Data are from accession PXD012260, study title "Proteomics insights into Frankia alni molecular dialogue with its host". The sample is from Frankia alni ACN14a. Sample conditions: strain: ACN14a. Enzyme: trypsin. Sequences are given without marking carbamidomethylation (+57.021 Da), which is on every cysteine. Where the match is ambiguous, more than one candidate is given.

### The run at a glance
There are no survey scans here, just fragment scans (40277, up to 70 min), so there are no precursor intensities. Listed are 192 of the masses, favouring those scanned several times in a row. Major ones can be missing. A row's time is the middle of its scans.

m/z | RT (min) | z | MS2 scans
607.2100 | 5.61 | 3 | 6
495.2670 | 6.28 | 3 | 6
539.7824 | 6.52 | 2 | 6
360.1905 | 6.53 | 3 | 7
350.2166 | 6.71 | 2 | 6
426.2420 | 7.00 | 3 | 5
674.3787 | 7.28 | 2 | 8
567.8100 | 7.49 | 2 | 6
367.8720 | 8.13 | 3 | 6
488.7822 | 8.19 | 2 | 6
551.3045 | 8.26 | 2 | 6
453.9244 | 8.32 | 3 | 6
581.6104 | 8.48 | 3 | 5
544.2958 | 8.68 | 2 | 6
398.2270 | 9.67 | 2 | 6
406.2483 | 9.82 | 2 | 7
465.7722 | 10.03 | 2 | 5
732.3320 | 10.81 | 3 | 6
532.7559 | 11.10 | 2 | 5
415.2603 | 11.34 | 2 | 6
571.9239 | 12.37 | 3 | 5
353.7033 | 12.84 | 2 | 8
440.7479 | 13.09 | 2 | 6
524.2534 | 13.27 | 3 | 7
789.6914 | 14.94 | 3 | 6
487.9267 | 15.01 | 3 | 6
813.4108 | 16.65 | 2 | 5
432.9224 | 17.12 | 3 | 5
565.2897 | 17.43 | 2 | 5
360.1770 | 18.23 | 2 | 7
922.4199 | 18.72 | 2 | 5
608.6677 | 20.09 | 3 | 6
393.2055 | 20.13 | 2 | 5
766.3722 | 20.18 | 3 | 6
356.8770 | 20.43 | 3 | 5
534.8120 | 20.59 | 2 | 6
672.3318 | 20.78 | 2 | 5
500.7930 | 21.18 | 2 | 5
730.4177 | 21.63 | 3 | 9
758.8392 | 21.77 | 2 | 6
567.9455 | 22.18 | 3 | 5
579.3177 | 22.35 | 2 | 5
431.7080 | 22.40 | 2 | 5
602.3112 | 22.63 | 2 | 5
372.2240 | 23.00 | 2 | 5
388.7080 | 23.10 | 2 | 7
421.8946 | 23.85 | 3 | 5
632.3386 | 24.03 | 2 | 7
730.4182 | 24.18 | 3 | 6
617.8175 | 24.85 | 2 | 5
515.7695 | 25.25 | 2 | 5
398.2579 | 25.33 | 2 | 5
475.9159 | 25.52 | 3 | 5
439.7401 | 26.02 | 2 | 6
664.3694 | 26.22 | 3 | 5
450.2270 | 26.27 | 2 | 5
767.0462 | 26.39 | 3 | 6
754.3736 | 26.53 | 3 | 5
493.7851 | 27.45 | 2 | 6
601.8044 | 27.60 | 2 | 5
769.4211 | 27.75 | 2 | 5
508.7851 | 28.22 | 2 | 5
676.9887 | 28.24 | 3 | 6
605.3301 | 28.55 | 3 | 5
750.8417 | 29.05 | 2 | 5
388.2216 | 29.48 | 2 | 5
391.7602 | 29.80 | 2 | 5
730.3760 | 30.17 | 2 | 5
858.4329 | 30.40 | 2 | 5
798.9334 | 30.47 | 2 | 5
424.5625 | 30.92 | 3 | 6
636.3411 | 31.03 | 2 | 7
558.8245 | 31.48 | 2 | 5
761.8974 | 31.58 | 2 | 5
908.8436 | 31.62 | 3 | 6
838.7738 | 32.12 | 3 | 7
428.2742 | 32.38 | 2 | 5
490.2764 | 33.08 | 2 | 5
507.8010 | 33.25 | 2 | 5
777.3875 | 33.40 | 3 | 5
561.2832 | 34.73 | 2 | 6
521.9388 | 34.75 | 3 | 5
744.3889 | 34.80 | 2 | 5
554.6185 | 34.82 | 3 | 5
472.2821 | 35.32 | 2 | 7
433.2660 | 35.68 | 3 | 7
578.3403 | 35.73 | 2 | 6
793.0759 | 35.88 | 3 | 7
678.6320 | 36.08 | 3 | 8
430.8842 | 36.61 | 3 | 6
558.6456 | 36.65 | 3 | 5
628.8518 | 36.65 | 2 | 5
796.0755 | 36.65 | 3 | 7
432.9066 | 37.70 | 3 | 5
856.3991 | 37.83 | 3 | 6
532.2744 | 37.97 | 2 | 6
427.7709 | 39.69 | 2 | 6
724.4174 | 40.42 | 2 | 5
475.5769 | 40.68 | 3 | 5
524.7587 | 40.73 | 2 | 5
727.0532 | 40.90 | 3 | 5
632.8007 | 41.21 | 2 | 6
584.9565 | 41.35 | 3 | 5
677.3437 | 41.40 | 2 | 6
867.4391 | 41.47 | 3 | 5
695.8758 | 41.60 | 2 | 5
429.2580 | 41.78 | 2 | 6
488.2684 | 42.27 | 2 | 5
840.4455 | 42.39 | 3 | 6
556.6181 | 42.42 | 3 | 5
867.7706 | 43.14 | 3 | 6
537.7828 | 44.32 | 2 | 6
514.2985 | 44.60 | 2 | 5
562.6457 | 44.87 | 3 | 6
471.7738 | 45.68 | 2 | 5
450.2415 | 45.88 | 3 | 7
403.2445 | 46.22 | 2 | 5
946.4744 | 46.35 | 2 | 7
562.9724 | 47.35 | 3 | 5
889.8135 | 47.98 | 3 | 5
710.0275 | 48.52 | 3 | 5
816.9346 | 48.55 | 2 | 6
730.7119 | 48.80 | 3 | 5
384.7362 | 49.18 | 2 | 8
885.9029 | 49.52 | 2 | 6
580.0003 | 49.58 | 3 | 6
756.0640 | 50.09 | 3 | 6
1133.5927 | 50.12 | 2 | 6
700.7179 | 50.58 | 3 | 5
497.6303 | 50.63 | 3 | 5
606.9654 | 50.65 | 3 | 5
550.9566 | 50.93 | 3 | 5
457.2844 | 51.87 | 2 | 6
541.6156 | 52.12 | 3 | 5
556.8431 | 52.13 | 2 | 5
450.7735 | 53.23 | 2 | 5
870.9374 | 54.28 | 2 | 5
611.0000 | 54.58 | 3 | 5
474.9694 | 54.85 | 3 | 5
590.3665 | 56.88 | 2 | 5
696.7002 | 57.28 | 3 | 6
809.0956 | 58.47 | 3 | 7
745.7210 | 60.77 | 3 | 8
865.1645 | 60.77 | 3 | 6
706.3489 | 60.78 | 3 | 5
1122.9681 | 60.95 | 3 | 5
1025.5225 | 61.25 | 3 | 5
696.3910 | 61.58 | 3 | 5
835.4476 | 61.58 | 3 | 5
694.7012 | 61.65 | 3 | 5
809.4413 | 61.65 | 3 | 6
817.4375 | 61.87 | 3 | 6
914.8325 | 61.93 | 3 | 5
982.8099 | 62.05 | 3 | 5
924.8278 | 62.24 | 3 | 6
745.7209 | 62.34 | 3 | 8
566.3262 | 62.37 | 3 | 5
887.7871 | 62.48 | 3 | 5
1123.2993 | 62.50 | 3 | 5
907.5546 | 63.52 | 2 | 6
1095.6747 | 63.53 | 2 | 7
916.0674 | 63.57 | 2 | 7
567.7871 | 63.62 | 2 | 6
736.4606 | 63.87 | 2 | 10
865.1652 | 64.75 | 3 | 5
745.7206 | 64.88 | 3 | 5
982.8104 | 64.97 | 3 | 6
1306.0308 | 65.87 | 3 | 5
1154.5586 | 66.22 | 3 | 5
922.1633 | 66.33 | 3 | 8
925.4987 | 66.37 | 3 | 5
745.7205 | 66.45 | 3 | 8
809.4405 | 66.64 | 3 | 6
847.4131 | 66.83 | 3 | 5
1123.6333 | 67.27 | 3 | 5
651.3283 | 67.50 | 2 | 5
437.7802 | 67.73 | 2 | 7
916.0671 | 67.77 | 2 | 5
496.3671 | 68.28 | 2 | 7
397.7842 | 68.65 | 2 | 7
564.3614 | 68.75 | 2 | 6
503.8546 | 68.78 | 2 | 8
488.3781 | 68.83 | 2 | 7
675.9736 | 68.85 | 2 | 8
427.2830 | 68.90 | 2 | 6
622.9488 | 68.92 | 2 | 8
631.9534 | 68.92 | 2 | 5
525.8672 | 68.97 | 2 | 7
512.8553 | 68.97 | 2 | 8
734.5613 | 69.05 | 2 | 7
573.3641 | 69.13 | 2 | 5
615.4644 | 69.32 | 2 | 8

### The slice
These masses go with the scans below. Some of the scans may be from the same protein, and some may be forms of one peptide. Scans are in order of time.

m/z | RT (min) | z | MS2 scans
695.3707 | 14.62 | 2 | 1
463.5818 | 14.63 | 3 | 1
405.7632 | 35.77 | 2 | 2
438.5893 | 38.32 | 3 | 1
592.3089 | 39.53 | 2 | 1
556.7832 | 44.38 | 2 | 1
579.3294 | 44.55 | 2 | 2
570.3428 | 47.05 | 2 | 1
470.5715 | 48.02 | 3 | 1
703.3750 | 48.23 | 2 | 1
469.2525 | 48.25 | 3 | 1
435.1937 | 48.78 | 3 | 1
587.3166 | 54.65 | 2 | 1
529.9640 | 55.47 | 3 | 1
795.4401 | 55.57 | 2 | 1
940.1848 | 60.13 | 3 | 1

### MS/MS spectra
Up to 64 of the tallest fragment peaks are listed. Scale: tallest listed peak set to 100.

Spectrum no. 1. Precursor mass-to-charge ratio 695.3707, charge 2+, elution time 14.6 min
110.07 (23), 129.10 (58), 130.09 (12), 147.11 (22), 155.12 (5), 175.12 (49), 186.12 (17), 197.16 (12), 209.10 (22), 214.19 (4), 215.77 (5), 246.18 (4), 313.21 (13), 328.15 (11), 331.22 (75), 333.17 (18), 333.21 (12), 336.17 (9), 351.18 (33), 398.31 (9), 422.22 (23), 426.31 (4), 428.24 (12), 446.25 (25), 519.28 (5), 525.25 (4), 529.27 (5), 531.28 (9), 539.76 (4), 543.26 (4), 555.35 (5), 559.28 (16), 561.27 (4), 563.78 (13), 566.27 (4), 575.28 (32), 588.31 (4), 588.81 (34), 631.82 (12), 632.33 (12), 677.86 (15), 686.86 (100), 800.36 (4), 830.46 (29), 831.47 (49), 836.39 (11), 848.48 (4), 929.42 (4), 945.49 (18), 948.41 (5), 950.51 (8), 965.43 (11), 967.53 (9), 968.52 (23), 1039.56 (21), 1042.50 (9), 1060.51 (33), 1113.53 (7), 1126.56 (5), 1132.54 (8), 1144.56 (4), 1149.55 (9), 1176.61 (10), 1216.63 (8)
Fragment ions: 110.07 imm H, 129.10 y1-H2O, 130.09 y1-NH3, 147.11 y1, 186.12 a2, 246.18 y2, 333.17 b3-H2O, 333.21 y3, 336.17 int HPT, 351.18 b3, 422.22 b4, 519.28 y5, 531.28 a5, 559.28 b5, 563.78 b11-NH3 2+, 588.31 y11 2+, 588.81 y11 2+ isotope, 830.46 y8, 831.47 y8 isotope, 967.53 y9
Possible peptides:
1) NVHAHPTLGESVK picked at isotope +1, probability 99%
Protein: Dihydrolipoyl dehydrogenase (lpd, Q0RJR2)

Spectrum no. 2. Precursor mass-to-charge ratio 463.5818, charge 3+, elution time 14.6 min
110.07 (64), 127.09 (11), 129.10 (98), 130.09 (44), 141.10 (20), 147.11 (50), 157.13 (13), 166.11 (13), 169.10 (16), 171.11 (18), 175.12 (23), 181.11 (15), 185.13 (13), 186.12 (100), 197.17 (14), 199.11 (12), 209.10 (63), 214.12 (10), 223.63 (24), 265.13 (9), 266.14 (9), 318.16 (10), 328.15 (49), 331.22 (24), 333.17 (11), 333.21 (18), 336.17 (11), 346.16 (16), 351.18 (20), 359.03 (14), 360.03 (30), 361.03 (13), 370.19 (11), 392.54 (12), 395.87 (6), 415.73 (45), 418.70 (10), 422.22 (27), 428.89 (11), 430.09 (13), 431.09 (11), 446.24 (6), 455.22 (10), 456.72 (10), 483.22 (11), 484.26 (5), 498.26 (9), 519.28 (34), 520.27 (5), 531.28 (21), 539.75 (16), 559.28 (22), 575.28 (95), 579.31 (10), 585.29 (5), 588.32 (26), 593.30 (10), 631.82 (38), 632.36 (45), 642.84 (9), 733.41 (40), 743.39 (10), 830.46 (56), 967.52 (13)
Fragment ions: 110.07 imm H, 129.10 y1-H2O, 130.09 y1-NH3, 147.11 y1, 171.11 int LG, 181.11 int HA-CO, 186.12 a2, 199.11 int PT, 209.10 int HA, 214.12 b2, 318.16 int HPT-H2O, 333.17 b3-H2O, 333.21 y3, 336.17 int HPT, 346.16 int HAH, 351.18 b3, 370.19 b7-H2O 2+, 392.54 y11 3+, 415.73 y8 2+, 422.22 b4, 484.26 y9 2+, 498.26 int PTLGE, 519.28 y5, 531.28 a5, 559.28 b5, 579.31 y11-H2O 2+, 585.29 int PTLGES, 588.32 y11 2+, 632.36 y6, 733.41 y7, 830.46 y8, 967.52 y9
Possible peptides:
1) NVHAHPTLGESVK, probability 99%
Protein: Dihydrolipoyl dehydrogenase (lpd, Q0RJR2)

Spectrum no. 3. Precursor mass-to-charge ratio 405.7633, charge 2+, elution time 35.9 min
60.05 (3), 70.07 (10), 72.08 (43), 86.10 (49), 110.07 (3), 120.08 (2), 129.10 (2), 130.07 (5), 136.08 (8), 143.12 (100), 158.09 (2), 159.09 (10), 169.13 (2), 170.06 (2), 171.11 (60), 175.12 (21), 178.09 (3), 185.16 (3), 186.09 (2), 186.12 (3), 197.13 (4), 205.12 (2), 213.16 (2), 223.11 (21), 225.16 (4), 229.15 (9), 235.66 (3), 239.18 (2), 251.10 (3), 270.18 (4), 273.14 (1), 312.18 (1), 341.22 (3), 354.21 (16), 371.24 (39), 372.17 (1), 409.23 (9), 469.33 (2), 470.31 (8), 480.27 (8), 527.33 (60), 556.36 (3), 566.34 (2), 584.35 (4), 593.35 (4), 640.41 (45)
Fragment ions: 70.07 imm P, 72.08 imm V, 86.10 imm L/I, 143.12 a2, 158.09 y1-NH3, 169.13 int VP-CO, 171.11 b2, 175.12 y1, 185.16 int VL-CO, 197.13 int VP, 213.16 int VL, 235.66 y4 2+, 270.18 int VLG, 341.22 b4, 354.21 y3-NH3, 371.24 y3, 470.31 y4, 527.33 y5, 640.41 y6
Possible peptides:
1) AVLGVPVR, probability 99%
Protein: Transcriptional activator protein traR (FRAAL6620, Q0RBE3)

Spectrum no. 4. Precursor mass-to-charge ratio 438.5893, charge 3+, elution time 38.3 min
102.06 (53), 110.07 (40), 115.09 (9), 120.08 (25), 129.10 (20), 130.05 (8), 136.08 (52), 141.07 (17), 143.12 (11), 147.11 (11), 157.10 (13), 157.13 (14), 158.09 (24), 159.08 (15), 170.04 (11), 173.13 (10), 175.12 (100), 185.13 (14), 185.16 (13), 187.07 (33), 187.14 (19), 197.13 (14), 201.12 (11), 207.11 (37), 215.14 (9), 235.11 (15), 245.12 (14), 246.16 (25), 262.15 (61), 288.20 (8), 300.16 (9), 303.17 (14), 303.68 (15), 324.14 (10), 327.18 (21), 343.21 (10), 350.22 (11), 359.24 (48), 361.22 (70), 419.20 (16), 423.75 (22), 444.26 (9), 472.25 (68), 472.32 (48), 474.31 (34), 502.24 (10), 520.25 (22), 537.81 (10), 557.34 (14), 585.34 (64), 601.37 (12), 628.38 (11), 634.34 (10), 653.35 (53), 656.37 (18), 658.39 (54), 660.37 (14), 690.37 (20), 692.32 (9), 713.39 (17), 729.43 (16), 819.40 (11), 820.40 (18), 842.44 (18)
Fragment ions: 102.06 imm E, 120.08 b2-NH3 2+, 158.09 y1-NH3, 175.12 y1, 246.16 y2, 343.21 b3, 359.24 y3, 444.26 a4, 472.25 b4, 472.32 y4, 557.34 a5, 585.34 b5, 601.37 y5, 628.38 a6, 656.37 b6, 658.39 y6, 713.39 b7, 729.43 y7, 842.44 b8
Possible peptides:
1) RVSELAGEILAR, probability 99%
Protein: Transcriptional activator protein traR (FRAAL6620, Q0RBE3)
Further peaks fit a co-eluting peptide: EGIHTIGELVSR, charge 3, m/z 437.57; its peaks: 187.07 b2, 262.15 y2, 300.16 b3, 361.22 y3, 474.31 y4, 660.37 y6

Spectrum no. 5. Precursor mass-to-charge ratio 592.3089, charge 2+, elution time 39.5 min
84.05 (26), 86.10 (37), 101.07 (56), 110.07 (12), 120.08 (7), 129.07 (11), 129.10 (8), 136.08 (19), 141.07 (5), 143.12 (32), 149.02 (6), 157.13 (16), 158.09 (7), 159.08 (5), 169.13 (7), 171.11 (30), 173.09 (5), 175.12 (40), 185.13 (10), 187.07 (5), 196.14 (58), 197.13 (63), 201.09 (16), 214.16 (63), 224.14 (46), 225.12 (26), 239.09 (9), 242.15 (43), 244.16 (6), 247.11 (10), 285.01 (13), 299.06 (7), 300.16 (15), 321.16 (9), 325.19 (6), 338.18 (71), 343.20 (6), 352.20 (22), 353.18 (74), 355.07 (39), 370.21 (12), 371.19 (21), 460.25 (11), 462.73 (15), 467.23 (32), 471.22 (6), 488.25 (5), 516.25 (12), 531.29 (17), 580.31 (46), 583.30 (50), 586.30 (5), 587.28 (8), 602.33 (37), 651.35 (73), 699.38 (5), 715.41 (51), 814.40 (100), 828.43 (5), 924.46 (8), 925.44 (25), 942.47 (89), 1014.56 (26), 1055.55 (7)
Fragment ions: 84.05 imm E-H2O, 86.10 imm L/I, 101.07 a1, 136.08 imm Y, 157.13 int AL-CO, 158.09 y1-NH3, 175.12 y1, 185.13 int AL, 214.16 a2, 224.14 b2-H2O, 225.12 b2-NH3, 242.15 b2, 321.16 y2-NH3, 338.18 y2, 352.20 b3-H2O, 353.18 b3-NH3, 370.21 b3, 462.73 y7-H2O 2+, 467.23 y3, 516.25 b4-NH3, 580.31 y4, 583.30 p-H2O 2+, 586.30 b5-H2O, 587.28 b5-NH3, 651.35 y5, 699.38 b6-H2O, 814.40 y6, 828.43 b7-H2O, 924.46 y7-H2O, 925.44 y7-NH3, 942.47 y7, 1055.55 y8
Possible peptides:
1) QLQYALEYR, probability 99%
Protein: Transcriptional activator protein traR (FRAAL6620, Q0RBE3)
Further peaks fit a co-eluting peptide: AVAEVIAAGVER, charge 2, m/z 592.84; its peaks: 171.11 b2, 371.19 b4, 460.25 y4, 531.29 y5, 602.33 y6, 715.41 y7, 1014.56 y10

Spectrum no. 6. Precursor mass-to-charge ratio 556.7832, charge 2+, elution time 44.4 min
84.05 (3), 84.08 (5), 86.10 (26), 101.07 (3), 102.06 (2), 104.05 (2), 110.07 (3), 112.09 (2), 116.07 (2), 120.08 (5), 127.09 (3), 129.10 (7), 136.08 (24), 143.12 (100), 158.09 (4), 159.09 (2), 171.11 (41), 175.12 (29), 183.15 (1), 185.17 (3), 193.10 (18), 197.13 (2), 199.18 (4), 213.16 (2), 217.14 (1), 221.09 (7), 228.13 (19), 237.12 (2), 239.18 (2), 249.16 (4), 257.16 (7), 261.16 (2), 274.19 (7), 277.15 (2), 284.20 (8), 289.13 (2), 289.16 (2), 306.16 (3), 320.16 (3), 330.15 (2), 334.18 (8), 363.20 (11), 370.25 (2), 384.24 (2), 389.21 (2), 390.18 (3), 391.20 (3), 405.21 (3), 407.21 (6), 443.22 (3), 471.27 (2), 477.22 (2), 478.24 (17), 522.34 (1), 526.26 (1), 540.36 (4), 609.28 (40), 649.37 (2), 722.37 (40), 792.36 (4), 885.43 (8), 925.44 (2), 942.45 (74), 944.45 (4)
Fragment ions: 86.10 imm L/I, 104.05 imm M, 112.09 imm R-NH3, 136.08 imm Y, 143.12 a2, 158.09 y1-NH3, 171.11 b2, 175.12 y1, 193.10 int GY-CO, 221.09 int GY, 228.13 b3, 249.16 int YL-CO, 277.15 int YL, 289.13 y2-NH3, 306.16 y2, 320.16 int VGY, 334.18 int GYL, 363.20 a4, 390.18 y3-NH3, 391.20 b4, 407.21 y3, 443.22 y7 2+, 478.24 y4, 609.28 y5, 722.37 y6, 885.43 y7, 925.44 y8-NH3, 942.45 y8
Possible peptides:
1) AVGYLMATMR, probability 99%
Protein: Transcriptional activator protein traR (FRAAL6620, Q0RBE3)

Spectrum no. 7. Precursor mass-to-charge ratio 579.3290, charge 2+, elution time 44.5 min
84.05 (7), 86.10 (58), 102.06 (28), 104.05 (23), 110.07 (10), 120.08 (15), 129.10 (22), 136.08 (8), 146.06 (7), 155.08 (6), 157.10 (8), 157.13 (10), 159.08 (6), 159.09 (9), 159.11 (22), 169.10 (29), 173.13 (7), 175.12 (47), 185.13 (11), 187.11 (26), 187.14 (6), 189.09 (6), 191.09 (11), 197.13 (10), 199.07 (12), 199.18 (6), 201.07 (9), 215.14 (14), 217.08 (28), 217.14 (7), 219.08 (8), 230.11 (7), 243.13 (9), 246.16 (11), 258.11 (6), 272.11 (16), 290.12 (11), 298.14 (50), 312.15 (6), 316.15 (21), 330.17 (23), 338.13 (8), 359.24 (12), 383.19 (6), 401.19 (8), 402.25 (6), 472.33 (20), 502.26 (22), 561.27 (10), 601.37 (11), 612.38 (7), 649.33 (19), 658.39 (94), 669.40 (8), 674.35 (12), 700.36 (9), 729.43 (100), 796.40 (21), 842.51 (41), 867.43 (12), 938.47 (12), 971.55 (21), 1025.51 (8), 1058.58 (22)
Relative to scan 4, this peptide measures about 156.10 Da lighter. The peaks in common include that scan's y1, y2, y3, y4, y5, y6 and y7. Moved by the same mass: that scan's b3 to 187.11 (b2 here), b4 to 316.15 (b3 here).
Fragment ions: 84.05 imm E-H2O, 86.10 imm L/I, 102.06 imm E, 157.13 int LA-CO, 159.11 a2, 169.10 b2-H2O, 175.12 y1, 185.13 int LA, 187.11 b2, 189.09 int SE-CO, 199.07 int SE-H2O, 215.14 int EL-CO, 217.08 int SE, 243.13 int EL, 246.16 y2, 258.11 int AGE, 298.14 b3-H2O, 312.15 int SEL-H2O, 316.15 b3, 330.17 int SEL, 359.24 y3, 472.33 y4, 601.37 y5, 658.39 y6, 729.43 y7, 842.51 y8, 971.55 y9, 1058.58 y10
Possible peptides:
1) VSELAGEILAR, probability 99%
Protein: Transcriptional activator protein traR (FRAAL6620, Q0RBE3)

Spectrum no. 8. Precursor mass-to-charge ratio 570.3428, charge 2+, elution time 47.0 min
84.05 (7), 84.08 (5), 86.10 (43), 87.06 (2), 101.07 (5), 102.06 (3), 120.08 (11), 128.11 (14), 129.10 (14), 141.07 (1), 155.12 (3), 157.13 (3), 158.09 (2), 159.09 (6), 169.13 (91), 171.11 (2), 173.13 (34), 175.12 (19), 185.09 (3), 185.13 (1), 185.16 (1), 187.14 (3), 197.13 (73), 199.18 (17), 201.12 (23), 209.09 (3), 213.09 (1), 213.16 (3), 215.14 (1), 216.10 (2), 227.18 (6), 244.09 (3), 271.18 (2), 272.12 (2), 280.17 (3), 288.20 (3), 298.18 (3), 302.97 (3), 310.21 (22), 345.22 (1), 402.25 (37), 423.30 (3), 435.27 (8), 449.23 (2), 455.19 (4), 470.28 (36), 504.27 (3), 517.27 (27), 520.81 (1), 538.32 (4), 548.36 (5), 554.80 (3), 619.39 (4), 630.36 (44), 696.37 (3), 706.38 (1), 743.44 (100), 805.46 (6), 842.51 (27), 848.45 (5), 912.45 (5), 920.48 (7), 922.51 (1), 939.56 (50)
Fragment ions: 86.10 imm L/I, 158.09 y1-NH3, 169.13 int PV-CO, 171.11 int GI, 173.13 a2, 175.12 y1, 185.16 int VL-CO, 197.13 int PV, 199.18 int LL-CO, 201.12 b2, 213.16 int VL, 227.18 int LL, 271.18 y2-NH3, 280.17 b3-H2O, 288.20 y2, 298.18 b3, 310.21 int PVL, 345.22 y3, 402.25 y4, 423.30 int PVLL, 470.28 y9 2+, 517.27 y5, 520.81 y10 2+, 538.32 int PVLLD, 630.36 y6, 743.44 y7, 842.51 y8, 939.56 y9
Possible peptides:
1) VTPVLLDGGIR, probability 99%
Protein: Transcriptional activator protein traR (FRAAL6620, Q0RBE3)
Further peaks fit a co-eluting peptide: QTNEWKDGEALFLR, charge 3, m/z 569.62; its peaks: 435.27 y3, 548.36 y4, 619.39 y5, 805.46 y7, 920.48 y8

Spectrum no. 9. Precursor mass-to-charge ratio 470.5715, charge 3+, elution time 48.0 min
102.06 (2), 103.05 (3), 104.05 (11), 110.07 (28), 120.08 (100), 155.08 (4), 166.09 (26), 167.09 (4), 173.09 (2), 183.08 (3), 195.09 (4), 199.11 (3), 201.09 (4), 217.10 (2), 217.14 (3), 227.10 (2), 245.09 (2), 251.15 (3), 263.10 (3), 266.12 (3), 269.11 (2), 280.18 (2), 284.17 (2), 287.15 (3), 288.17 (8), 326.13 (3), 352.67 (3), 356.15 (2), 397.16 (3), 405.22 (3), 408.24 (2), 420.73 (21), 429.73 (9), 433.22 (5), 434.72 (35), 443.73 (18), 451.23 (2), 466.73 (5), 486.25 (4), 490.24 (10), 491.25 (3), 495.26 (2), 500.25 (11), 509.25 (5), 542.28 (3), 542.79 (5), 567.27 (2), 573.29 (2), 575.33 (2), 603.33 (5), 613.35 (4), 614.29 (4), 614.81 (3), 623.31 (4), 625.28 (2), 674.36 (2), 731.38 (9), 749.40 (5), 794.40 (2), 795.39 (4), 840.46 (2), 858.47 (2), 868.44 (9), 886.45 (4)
Fragment ions: 102.06 a1, 104.05 imm M, 110.07 imm H, 120.08 imm F, 166.09 y1, 167.09 int HG-CO, 173.09 a2, 183.08 b2-H2O, 195.09 int HG, 201.09 b2, 251.15 int LH, 263.10 y2-NH3, 266.12 int AGH, 269.11 int HM, 326.13 int GHM, 397.16 int AGHM, 433.22 b4-H2O, 434.72 b9-H2O 2+, 443.73 b9 2+, 451.23 b4, 490.24 b5-H2O, 500.25 b10-H2O 2+, 509.25 b10 2+, 603.33 b6-H2O, 674.36 b7-H2O, 731.38 b8-H2O, 749.40 b8, 868.44 b9-H2O, 886.45 b9
Possible peptides:
1) EALHGLAGHMINF, probability 99%
Protein: Dihydrolipoyl dehydrogenase (lpd, Q0RJR2)

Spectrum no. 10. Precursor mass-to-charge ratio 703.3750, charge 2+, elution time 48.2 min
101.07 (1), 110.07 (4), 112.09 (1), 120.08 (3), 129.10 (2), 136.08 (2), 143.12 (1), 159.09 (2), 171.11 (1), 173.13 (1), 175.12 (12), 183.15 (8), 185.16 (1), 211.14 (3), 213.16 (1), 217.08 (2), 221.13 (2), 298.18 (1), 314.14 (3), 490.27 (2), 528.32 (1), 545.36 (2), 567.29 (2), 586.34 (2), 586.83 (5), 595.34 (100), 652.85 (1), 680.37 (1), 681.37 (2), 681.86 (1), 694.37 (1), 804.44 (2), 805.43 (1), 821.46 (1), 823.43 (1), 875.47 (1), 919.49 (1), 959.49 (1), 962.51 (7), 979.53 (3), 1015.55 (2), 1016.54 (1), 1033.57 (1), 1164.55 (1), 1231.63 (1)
Fragment ions: 112.09 imm R-NH3, 120.08 imm F, 175.12 y1, 183.15 int PI-CO, 211.14 int PI, 217.08 b2, 298.18 int PIS, 314.14 b3, 490.27 y8 2+, 528.32 y4-NH3, 545.36 y4, 567.29 b6-H2O, 586.34 y10-H2O 2+, 586.83 y10-NH3 2+, 595.34 y10 2+, 652.85 y11 2+, 694.37 p-H2O 2+, 804.44 y6-NH3, 821.46 y6, 875.47 y7-NH3, 962.51 y8-NH3, 979.53 y8, 1231.63 b11
Possible peptides:
1) TDPISAFETLRR, probability 99%
Protein: Transcriptional activator protein traR (FRAAL6620, Q0RBE3)

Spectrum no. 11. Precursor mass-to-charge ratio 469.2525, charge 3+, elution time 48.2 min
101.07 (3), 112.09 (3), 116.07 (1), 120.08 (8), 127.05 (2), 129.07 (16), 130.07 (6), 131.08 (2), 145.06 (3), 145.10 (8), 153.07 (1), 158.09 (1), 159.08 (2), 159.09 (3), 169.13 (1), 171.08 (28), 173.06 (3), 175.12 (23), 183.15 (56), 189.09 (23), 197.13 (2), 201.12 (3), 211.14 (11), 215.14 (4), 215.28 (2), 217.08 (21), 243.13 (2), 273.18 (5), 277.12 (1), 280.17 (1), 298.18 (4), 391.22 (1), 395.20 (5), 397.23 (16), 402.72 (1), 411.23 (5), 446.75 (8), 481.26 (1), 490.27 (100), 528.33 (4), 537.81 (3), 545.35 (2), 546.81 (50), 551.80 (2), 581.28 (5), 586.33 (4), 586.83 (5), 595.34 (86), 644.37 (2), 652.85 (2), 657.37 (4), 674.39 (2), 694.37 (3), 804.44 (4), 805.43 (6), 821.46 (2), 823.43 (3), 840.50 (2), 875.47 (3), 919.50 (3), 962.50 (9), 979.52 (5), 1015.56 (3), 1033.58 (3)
The same neutral mass as scan 10, at another charge and at about the same time. The peaks in common include that scan's b2, y1, y4, y6, y8, y8 2+, y10 2+ and y11 2+.
Fragment ions: 112.09 imm R-NH3, 120.08 imm F, 131.08 int SA-CO, 158.09 y1-NH3, 159.08 int SA, 175.12 y1, 183.15 int PI-CO, 189.09 a2, 197.13 int TL-H2O, 201.12 int IS, 211.14 int PI, 215.14 int TL, 217.08 b2, 273.18 y4 2+, 277.12 int FE, 280.17 int PIS-H2O, 298.18 int PIS, 397.23 y10 3+, 402.72 y6-NH3 2+, 411.23 y6 2+, 446.75 y7 2+, 481.26 y8-H2O 2+, 490.27 y8 2+, 528.33 y4-NH3, 537.81 y9-H2O 2+, 545.35 y4, 546.81 y9 2+, 586.33 y10-H2O 2+, 586.83 y10-NH3 2+, 595.34 y10 2+, 652.85 y11 2+, 657.37 y5-NH3, 674.39 y5, 804.44 y6-NH3, 821.46 y6, 875.47 y7-NH3, 962.50 y8-NH3, 979.52 y8
Possible peptides:
1) TDPISAFETLRR, probability 99%
Protein: Transcriptional activator protein traR (FRAAL6620, Q0RBE3)

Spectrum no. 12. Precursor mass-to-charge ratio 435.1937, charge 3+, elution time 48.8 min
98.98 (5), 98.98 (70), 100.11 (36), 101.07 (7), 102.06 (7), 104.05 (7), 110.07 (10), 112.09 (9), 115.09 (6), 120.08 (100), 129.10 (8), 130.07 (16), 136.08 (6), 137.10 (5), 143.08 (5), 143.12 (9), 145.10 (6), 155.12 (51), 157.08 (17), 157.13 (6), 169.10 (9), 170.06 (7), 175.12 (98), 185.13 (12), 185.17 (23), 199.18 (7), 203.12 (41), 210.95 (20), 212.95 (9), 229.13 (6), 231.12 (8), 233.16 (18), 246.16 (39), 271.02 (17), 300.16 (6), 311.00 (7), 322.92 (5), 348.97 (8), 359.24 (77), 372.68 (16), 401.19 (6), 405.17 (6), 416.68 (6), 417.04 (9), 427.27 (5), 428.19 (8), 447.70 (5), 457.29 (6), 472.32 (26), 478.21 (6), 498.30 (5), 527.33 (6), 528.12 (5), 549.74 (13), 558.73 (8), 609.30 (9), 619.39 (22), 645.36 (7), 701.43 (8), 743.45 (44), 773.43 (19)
Fragment ions: no ion series assigned
Possible peptides: no reliable match

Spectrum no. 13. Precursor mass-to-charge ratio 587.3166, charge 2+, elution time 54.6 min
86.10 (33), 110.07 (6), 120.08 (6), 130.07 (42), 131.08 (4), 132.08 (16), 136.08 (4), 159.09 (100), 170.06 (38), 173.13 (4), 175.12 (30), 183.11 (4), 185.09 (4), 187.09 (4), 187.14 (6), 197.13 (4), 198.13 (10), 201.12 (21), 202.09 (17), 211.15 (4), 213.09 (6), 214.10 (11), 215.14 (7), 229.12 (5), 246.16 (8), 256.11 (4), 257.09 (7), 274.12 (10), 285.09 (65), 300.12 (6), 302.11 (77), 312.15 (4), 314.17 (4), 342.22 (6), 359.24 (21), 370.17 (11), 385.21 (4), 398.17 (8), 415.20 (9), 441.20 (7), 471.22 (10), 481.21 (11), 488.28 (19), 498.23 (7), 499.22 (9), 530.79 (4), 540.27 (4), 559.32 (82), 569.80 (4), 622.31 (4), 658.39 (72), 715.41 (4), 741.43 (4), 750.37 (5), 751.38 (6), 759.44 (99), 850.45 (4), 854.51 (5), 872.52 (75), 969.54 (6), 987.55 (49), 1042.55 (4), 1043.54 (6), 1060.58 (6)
Fragment ions: 86.10 imm L/I, 159.09 imm W, 173.13 int TV-CO, 175.12 y1, 183.11 int TV-H2O, 187.14 int LT-CO, 197.13 int LT-H2O, 201.12 int TV, 215.14 int LT, 246.16 y2, 274.12 a2, 302.11 b2, 314.17 int AEL, 342.22 y3-NH3, 359.24 y3, 385.21 int AELA, 415.20 b3, 488.28 y4, 498.23 b4-H2O, 559.32 y5, 658.39 y6, 741.43 y7-H2O, 759.44 y7, 854.51 y8-H2O, 872.52 y8, 969.54 y9-H2O, 987.55 y9
Possible peptides:
1) WDLTVAELAR, probability 99%
Protein: Dihydrolipoyl dehydrogenase (lpd, Q0RJR2)

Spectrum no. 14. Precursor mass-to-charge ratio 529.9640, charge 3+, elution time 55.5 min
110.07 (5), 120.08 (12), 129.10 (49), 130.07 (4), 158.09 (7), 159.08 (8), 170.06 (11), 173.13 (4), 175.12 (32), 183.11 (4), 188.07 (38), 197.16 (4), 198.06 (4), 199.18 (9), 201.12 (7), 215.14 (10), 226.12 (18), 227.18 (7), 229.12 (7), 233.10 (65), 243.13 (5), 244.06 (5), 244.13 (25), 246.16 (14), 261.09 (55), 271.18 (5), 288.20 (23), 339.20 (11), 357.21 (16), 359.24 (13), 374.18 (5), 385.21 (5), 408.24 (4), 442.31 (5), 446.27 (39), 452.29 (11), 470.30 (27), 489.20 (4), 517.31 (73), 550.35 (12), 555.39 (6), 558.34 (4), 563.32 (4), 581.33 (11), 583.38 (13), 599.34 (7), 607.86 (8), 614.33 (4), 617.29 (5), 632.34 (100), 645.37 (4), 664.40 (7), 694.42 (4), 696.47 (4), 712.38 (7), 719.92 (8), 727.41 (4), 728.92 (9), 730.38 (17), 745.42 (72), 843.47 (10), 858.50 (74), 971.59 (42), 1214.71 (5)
Fragment ions: 158.09 y1-NH3, 159.08 int AS, 173.13 int SL-CO, 175.12 y1, 183.11 int SL-H2O, 199.18 int LL-CO, 201.12 int SL, 215.14 int EI-CO, 227.18 int LL, 233.10 a2, 243.13 int EI, 244.13 int DK, 246.16 y2, 261.09 b2, 357.21 int IDK, 359.24 y3, 374.18 b3, 446.27 y4, 470.30 int IDKL, 489.20 b4, 517.31 y5, 550.35 y10 2+, 599.34 y11-NH3 2+, 607.86 y11 2+, 614.33 y6-H2O, 617.29 b5, 632.34 y6, 664.40 y12 2+, 719.92 y13-H2O 2+, 727.41 y7-H2O, 728.92 y13 2+, 730.38 b6, 745.42 y7, 843.47 b7, 858.50 y8, 971.59 y9, 1214.71 y11
Possible peptides:
1) MEIDKLLLDASLAR, probability 99%
Protein: Transcriptional activator protein traR (FRAAL6620, Q0RBE3)

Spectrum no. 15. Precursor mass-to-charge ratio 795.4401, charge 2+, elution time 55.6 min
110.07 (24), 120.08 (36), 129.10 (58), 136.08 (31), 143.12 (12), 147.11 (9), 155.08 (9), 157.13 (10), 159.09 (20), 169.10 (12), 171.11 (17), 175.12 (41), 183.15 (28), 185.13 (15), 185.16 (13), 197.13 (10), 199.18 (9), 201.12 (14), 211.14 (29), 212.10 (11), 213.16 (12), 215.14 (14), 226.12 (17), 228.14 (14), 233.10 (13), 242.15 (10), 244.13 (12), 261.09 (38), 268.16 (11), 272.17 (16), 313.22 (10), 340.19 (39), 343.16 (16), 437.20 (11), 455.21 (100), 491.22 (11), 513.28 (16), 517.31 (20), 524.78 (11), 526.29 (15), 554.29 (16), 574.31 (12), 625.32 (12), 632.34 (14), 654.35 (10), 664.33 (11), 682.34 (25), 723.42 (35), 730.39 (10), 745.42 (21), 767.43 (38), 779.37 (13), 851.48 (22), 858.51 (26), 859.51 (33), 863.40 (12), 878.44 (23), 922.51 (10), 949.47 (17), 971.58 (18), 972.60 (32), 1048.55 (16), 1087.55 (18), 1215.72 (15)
Fragment ions: 175.12 y1, 233.10 a2, 261.09 b2, 517.31 y5, 632.34 y6, 730.39 b6, 745.42 y7, 858.51 y8, 859.51 y8 isotope, 971.58 y9, 972.60 y9 isotope
Possible peptides:
1) MEIDKLLLDASLAR picked at isotope +2, probability 90%
Protein: Transcriptional activator protein traR (FRAAL6620, Q0RBE3)

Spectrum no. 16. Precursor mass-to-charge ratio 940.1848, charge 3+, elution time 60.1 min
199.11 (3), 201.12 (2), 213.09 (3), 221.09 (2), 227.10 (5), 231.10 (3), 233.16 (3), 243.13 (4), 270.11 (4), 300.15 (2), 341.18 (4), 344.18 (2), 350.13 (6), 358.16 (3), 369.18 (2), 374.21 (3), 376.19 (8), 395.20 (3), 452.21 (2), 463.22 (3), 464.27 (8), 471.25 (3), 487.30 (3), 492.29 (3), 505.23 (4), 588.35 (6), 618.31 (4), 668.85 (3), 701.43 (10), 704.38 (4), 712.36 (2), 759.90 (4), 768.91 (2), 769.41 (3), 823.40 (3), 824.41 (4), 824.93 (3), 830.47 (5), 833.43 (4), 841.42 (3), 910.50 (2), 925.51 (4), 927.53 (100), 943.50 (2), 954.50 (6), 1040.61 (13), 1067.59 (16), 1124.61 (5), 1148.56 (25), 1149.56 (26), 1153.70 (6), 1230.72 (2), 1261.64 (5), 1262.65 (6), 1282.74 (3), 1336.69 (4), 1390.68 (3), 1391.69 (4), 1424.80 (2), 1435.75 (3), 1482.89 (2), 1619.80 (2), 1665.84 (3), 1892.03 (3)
Fragment ions: 199.11 int PE-CO, 201.12 int VT, 213.09 int PD, 221.09 b2, 227.10 int PE, 231.10 int TE, 243.13 int EL, 270.11 int GPD, 300.15 int GEL, 344.18 int TEL, 350.13 b3, 369.18 int GPDV, 374.21 y3, 463.22 b4, 464.27 y8 2+, 487.30 y4, 588.35 y5, 668.85 b13 2+, 701.43 y6, 759.90 b15-H2O 2+, 768.91 b15 2+, 769.41 b15 2+ isotope, 830.47 y7, 833.43 b16 2+, 841.42 b8, 910.50 y8-NH3, 927.53 y8, 954.50 b9, 1040.61 y9, 1067.59 b10, 1124.61 b11, 1153.70 y10, 1282.74 y11, 1336.69 b13, 1435.75 b14, 1665.84 b16, 1892.03 b18
Possible peptides:
1) YGELLGAHLIGPDVTELLPELTLAQR, probability 99%
Protein: Dihydrolipoyl dehydrogenase (lpd, Q0RJR2)

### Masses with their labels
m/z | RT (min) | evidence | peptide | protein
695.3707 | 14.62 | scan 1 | NVHAHPTLGESVK picked at isotope +1 | lpd
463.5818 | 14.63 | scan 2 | NVHAHPTLGESVK | lpd
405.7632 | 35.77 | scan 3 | AVLGVPVR | Transcriptional activator protein traR (Q0RBE3)
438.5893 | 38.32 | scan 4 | RVSELAGEILAR | Transcriptional activator protein traR (Q0RBE3)
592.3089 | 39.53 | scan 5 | QLQYALEYR | Transcriptional activator protein traR (Q0RBE3)
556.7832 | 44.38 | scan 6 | AVGYLMATMR | Transcriptional activator protein traR (Q0RBE3)
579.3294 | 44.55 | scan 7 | VSELAGEILAR | Transcriptional activator protein traR (Q0RBE3)
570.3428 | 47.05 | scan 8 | VTPVLLDGGIR | Transcriptional activator protein traR (Q0RBE3)
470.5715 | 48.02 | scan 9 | EALHGLAGHMINF | lpd
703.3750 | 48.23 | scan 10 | TDPISAFETLRR | Transcriptional activator protein traR (Q0RBE3)
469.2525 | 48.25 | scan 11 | TDPISAFETLRR | Transcriptional activator protein traR (Q0RBE3)
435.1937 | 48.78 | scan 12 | not assigned | -
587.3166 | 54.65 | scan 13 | WDLTVAELAR | lpd
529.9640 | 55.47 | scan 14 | MEIDKLLLDASLAR | Transcriptional activator protein traR (Q0RBE3)
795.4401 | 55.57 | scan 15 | MEIDKLLLDASLAR picked at isotope +2 | Transcriptional activator protein traR (Q0RBE3)
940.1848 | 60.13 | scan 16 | YGELLGAHLIGPDVTELLPELTLAQR | lpd

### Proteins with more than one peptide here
- Scans 1, 2, 9, 13 and 16: 4 peptides of Dihydrolipoyl dehydrogenase (lpd, Q0RJR2). These scans cover residues 389-450 of its 450 residues.
- Scans 3, 4, 5, 6, 7, 8, 10, 11, 14 and 15: 8 peptides of Transcriptional activator protein traR (FRAAL6620, Q0RBE3). These scans cover residues 1-14, 105-123, 176-184, 190-211 and 219-230 of its 234 residues.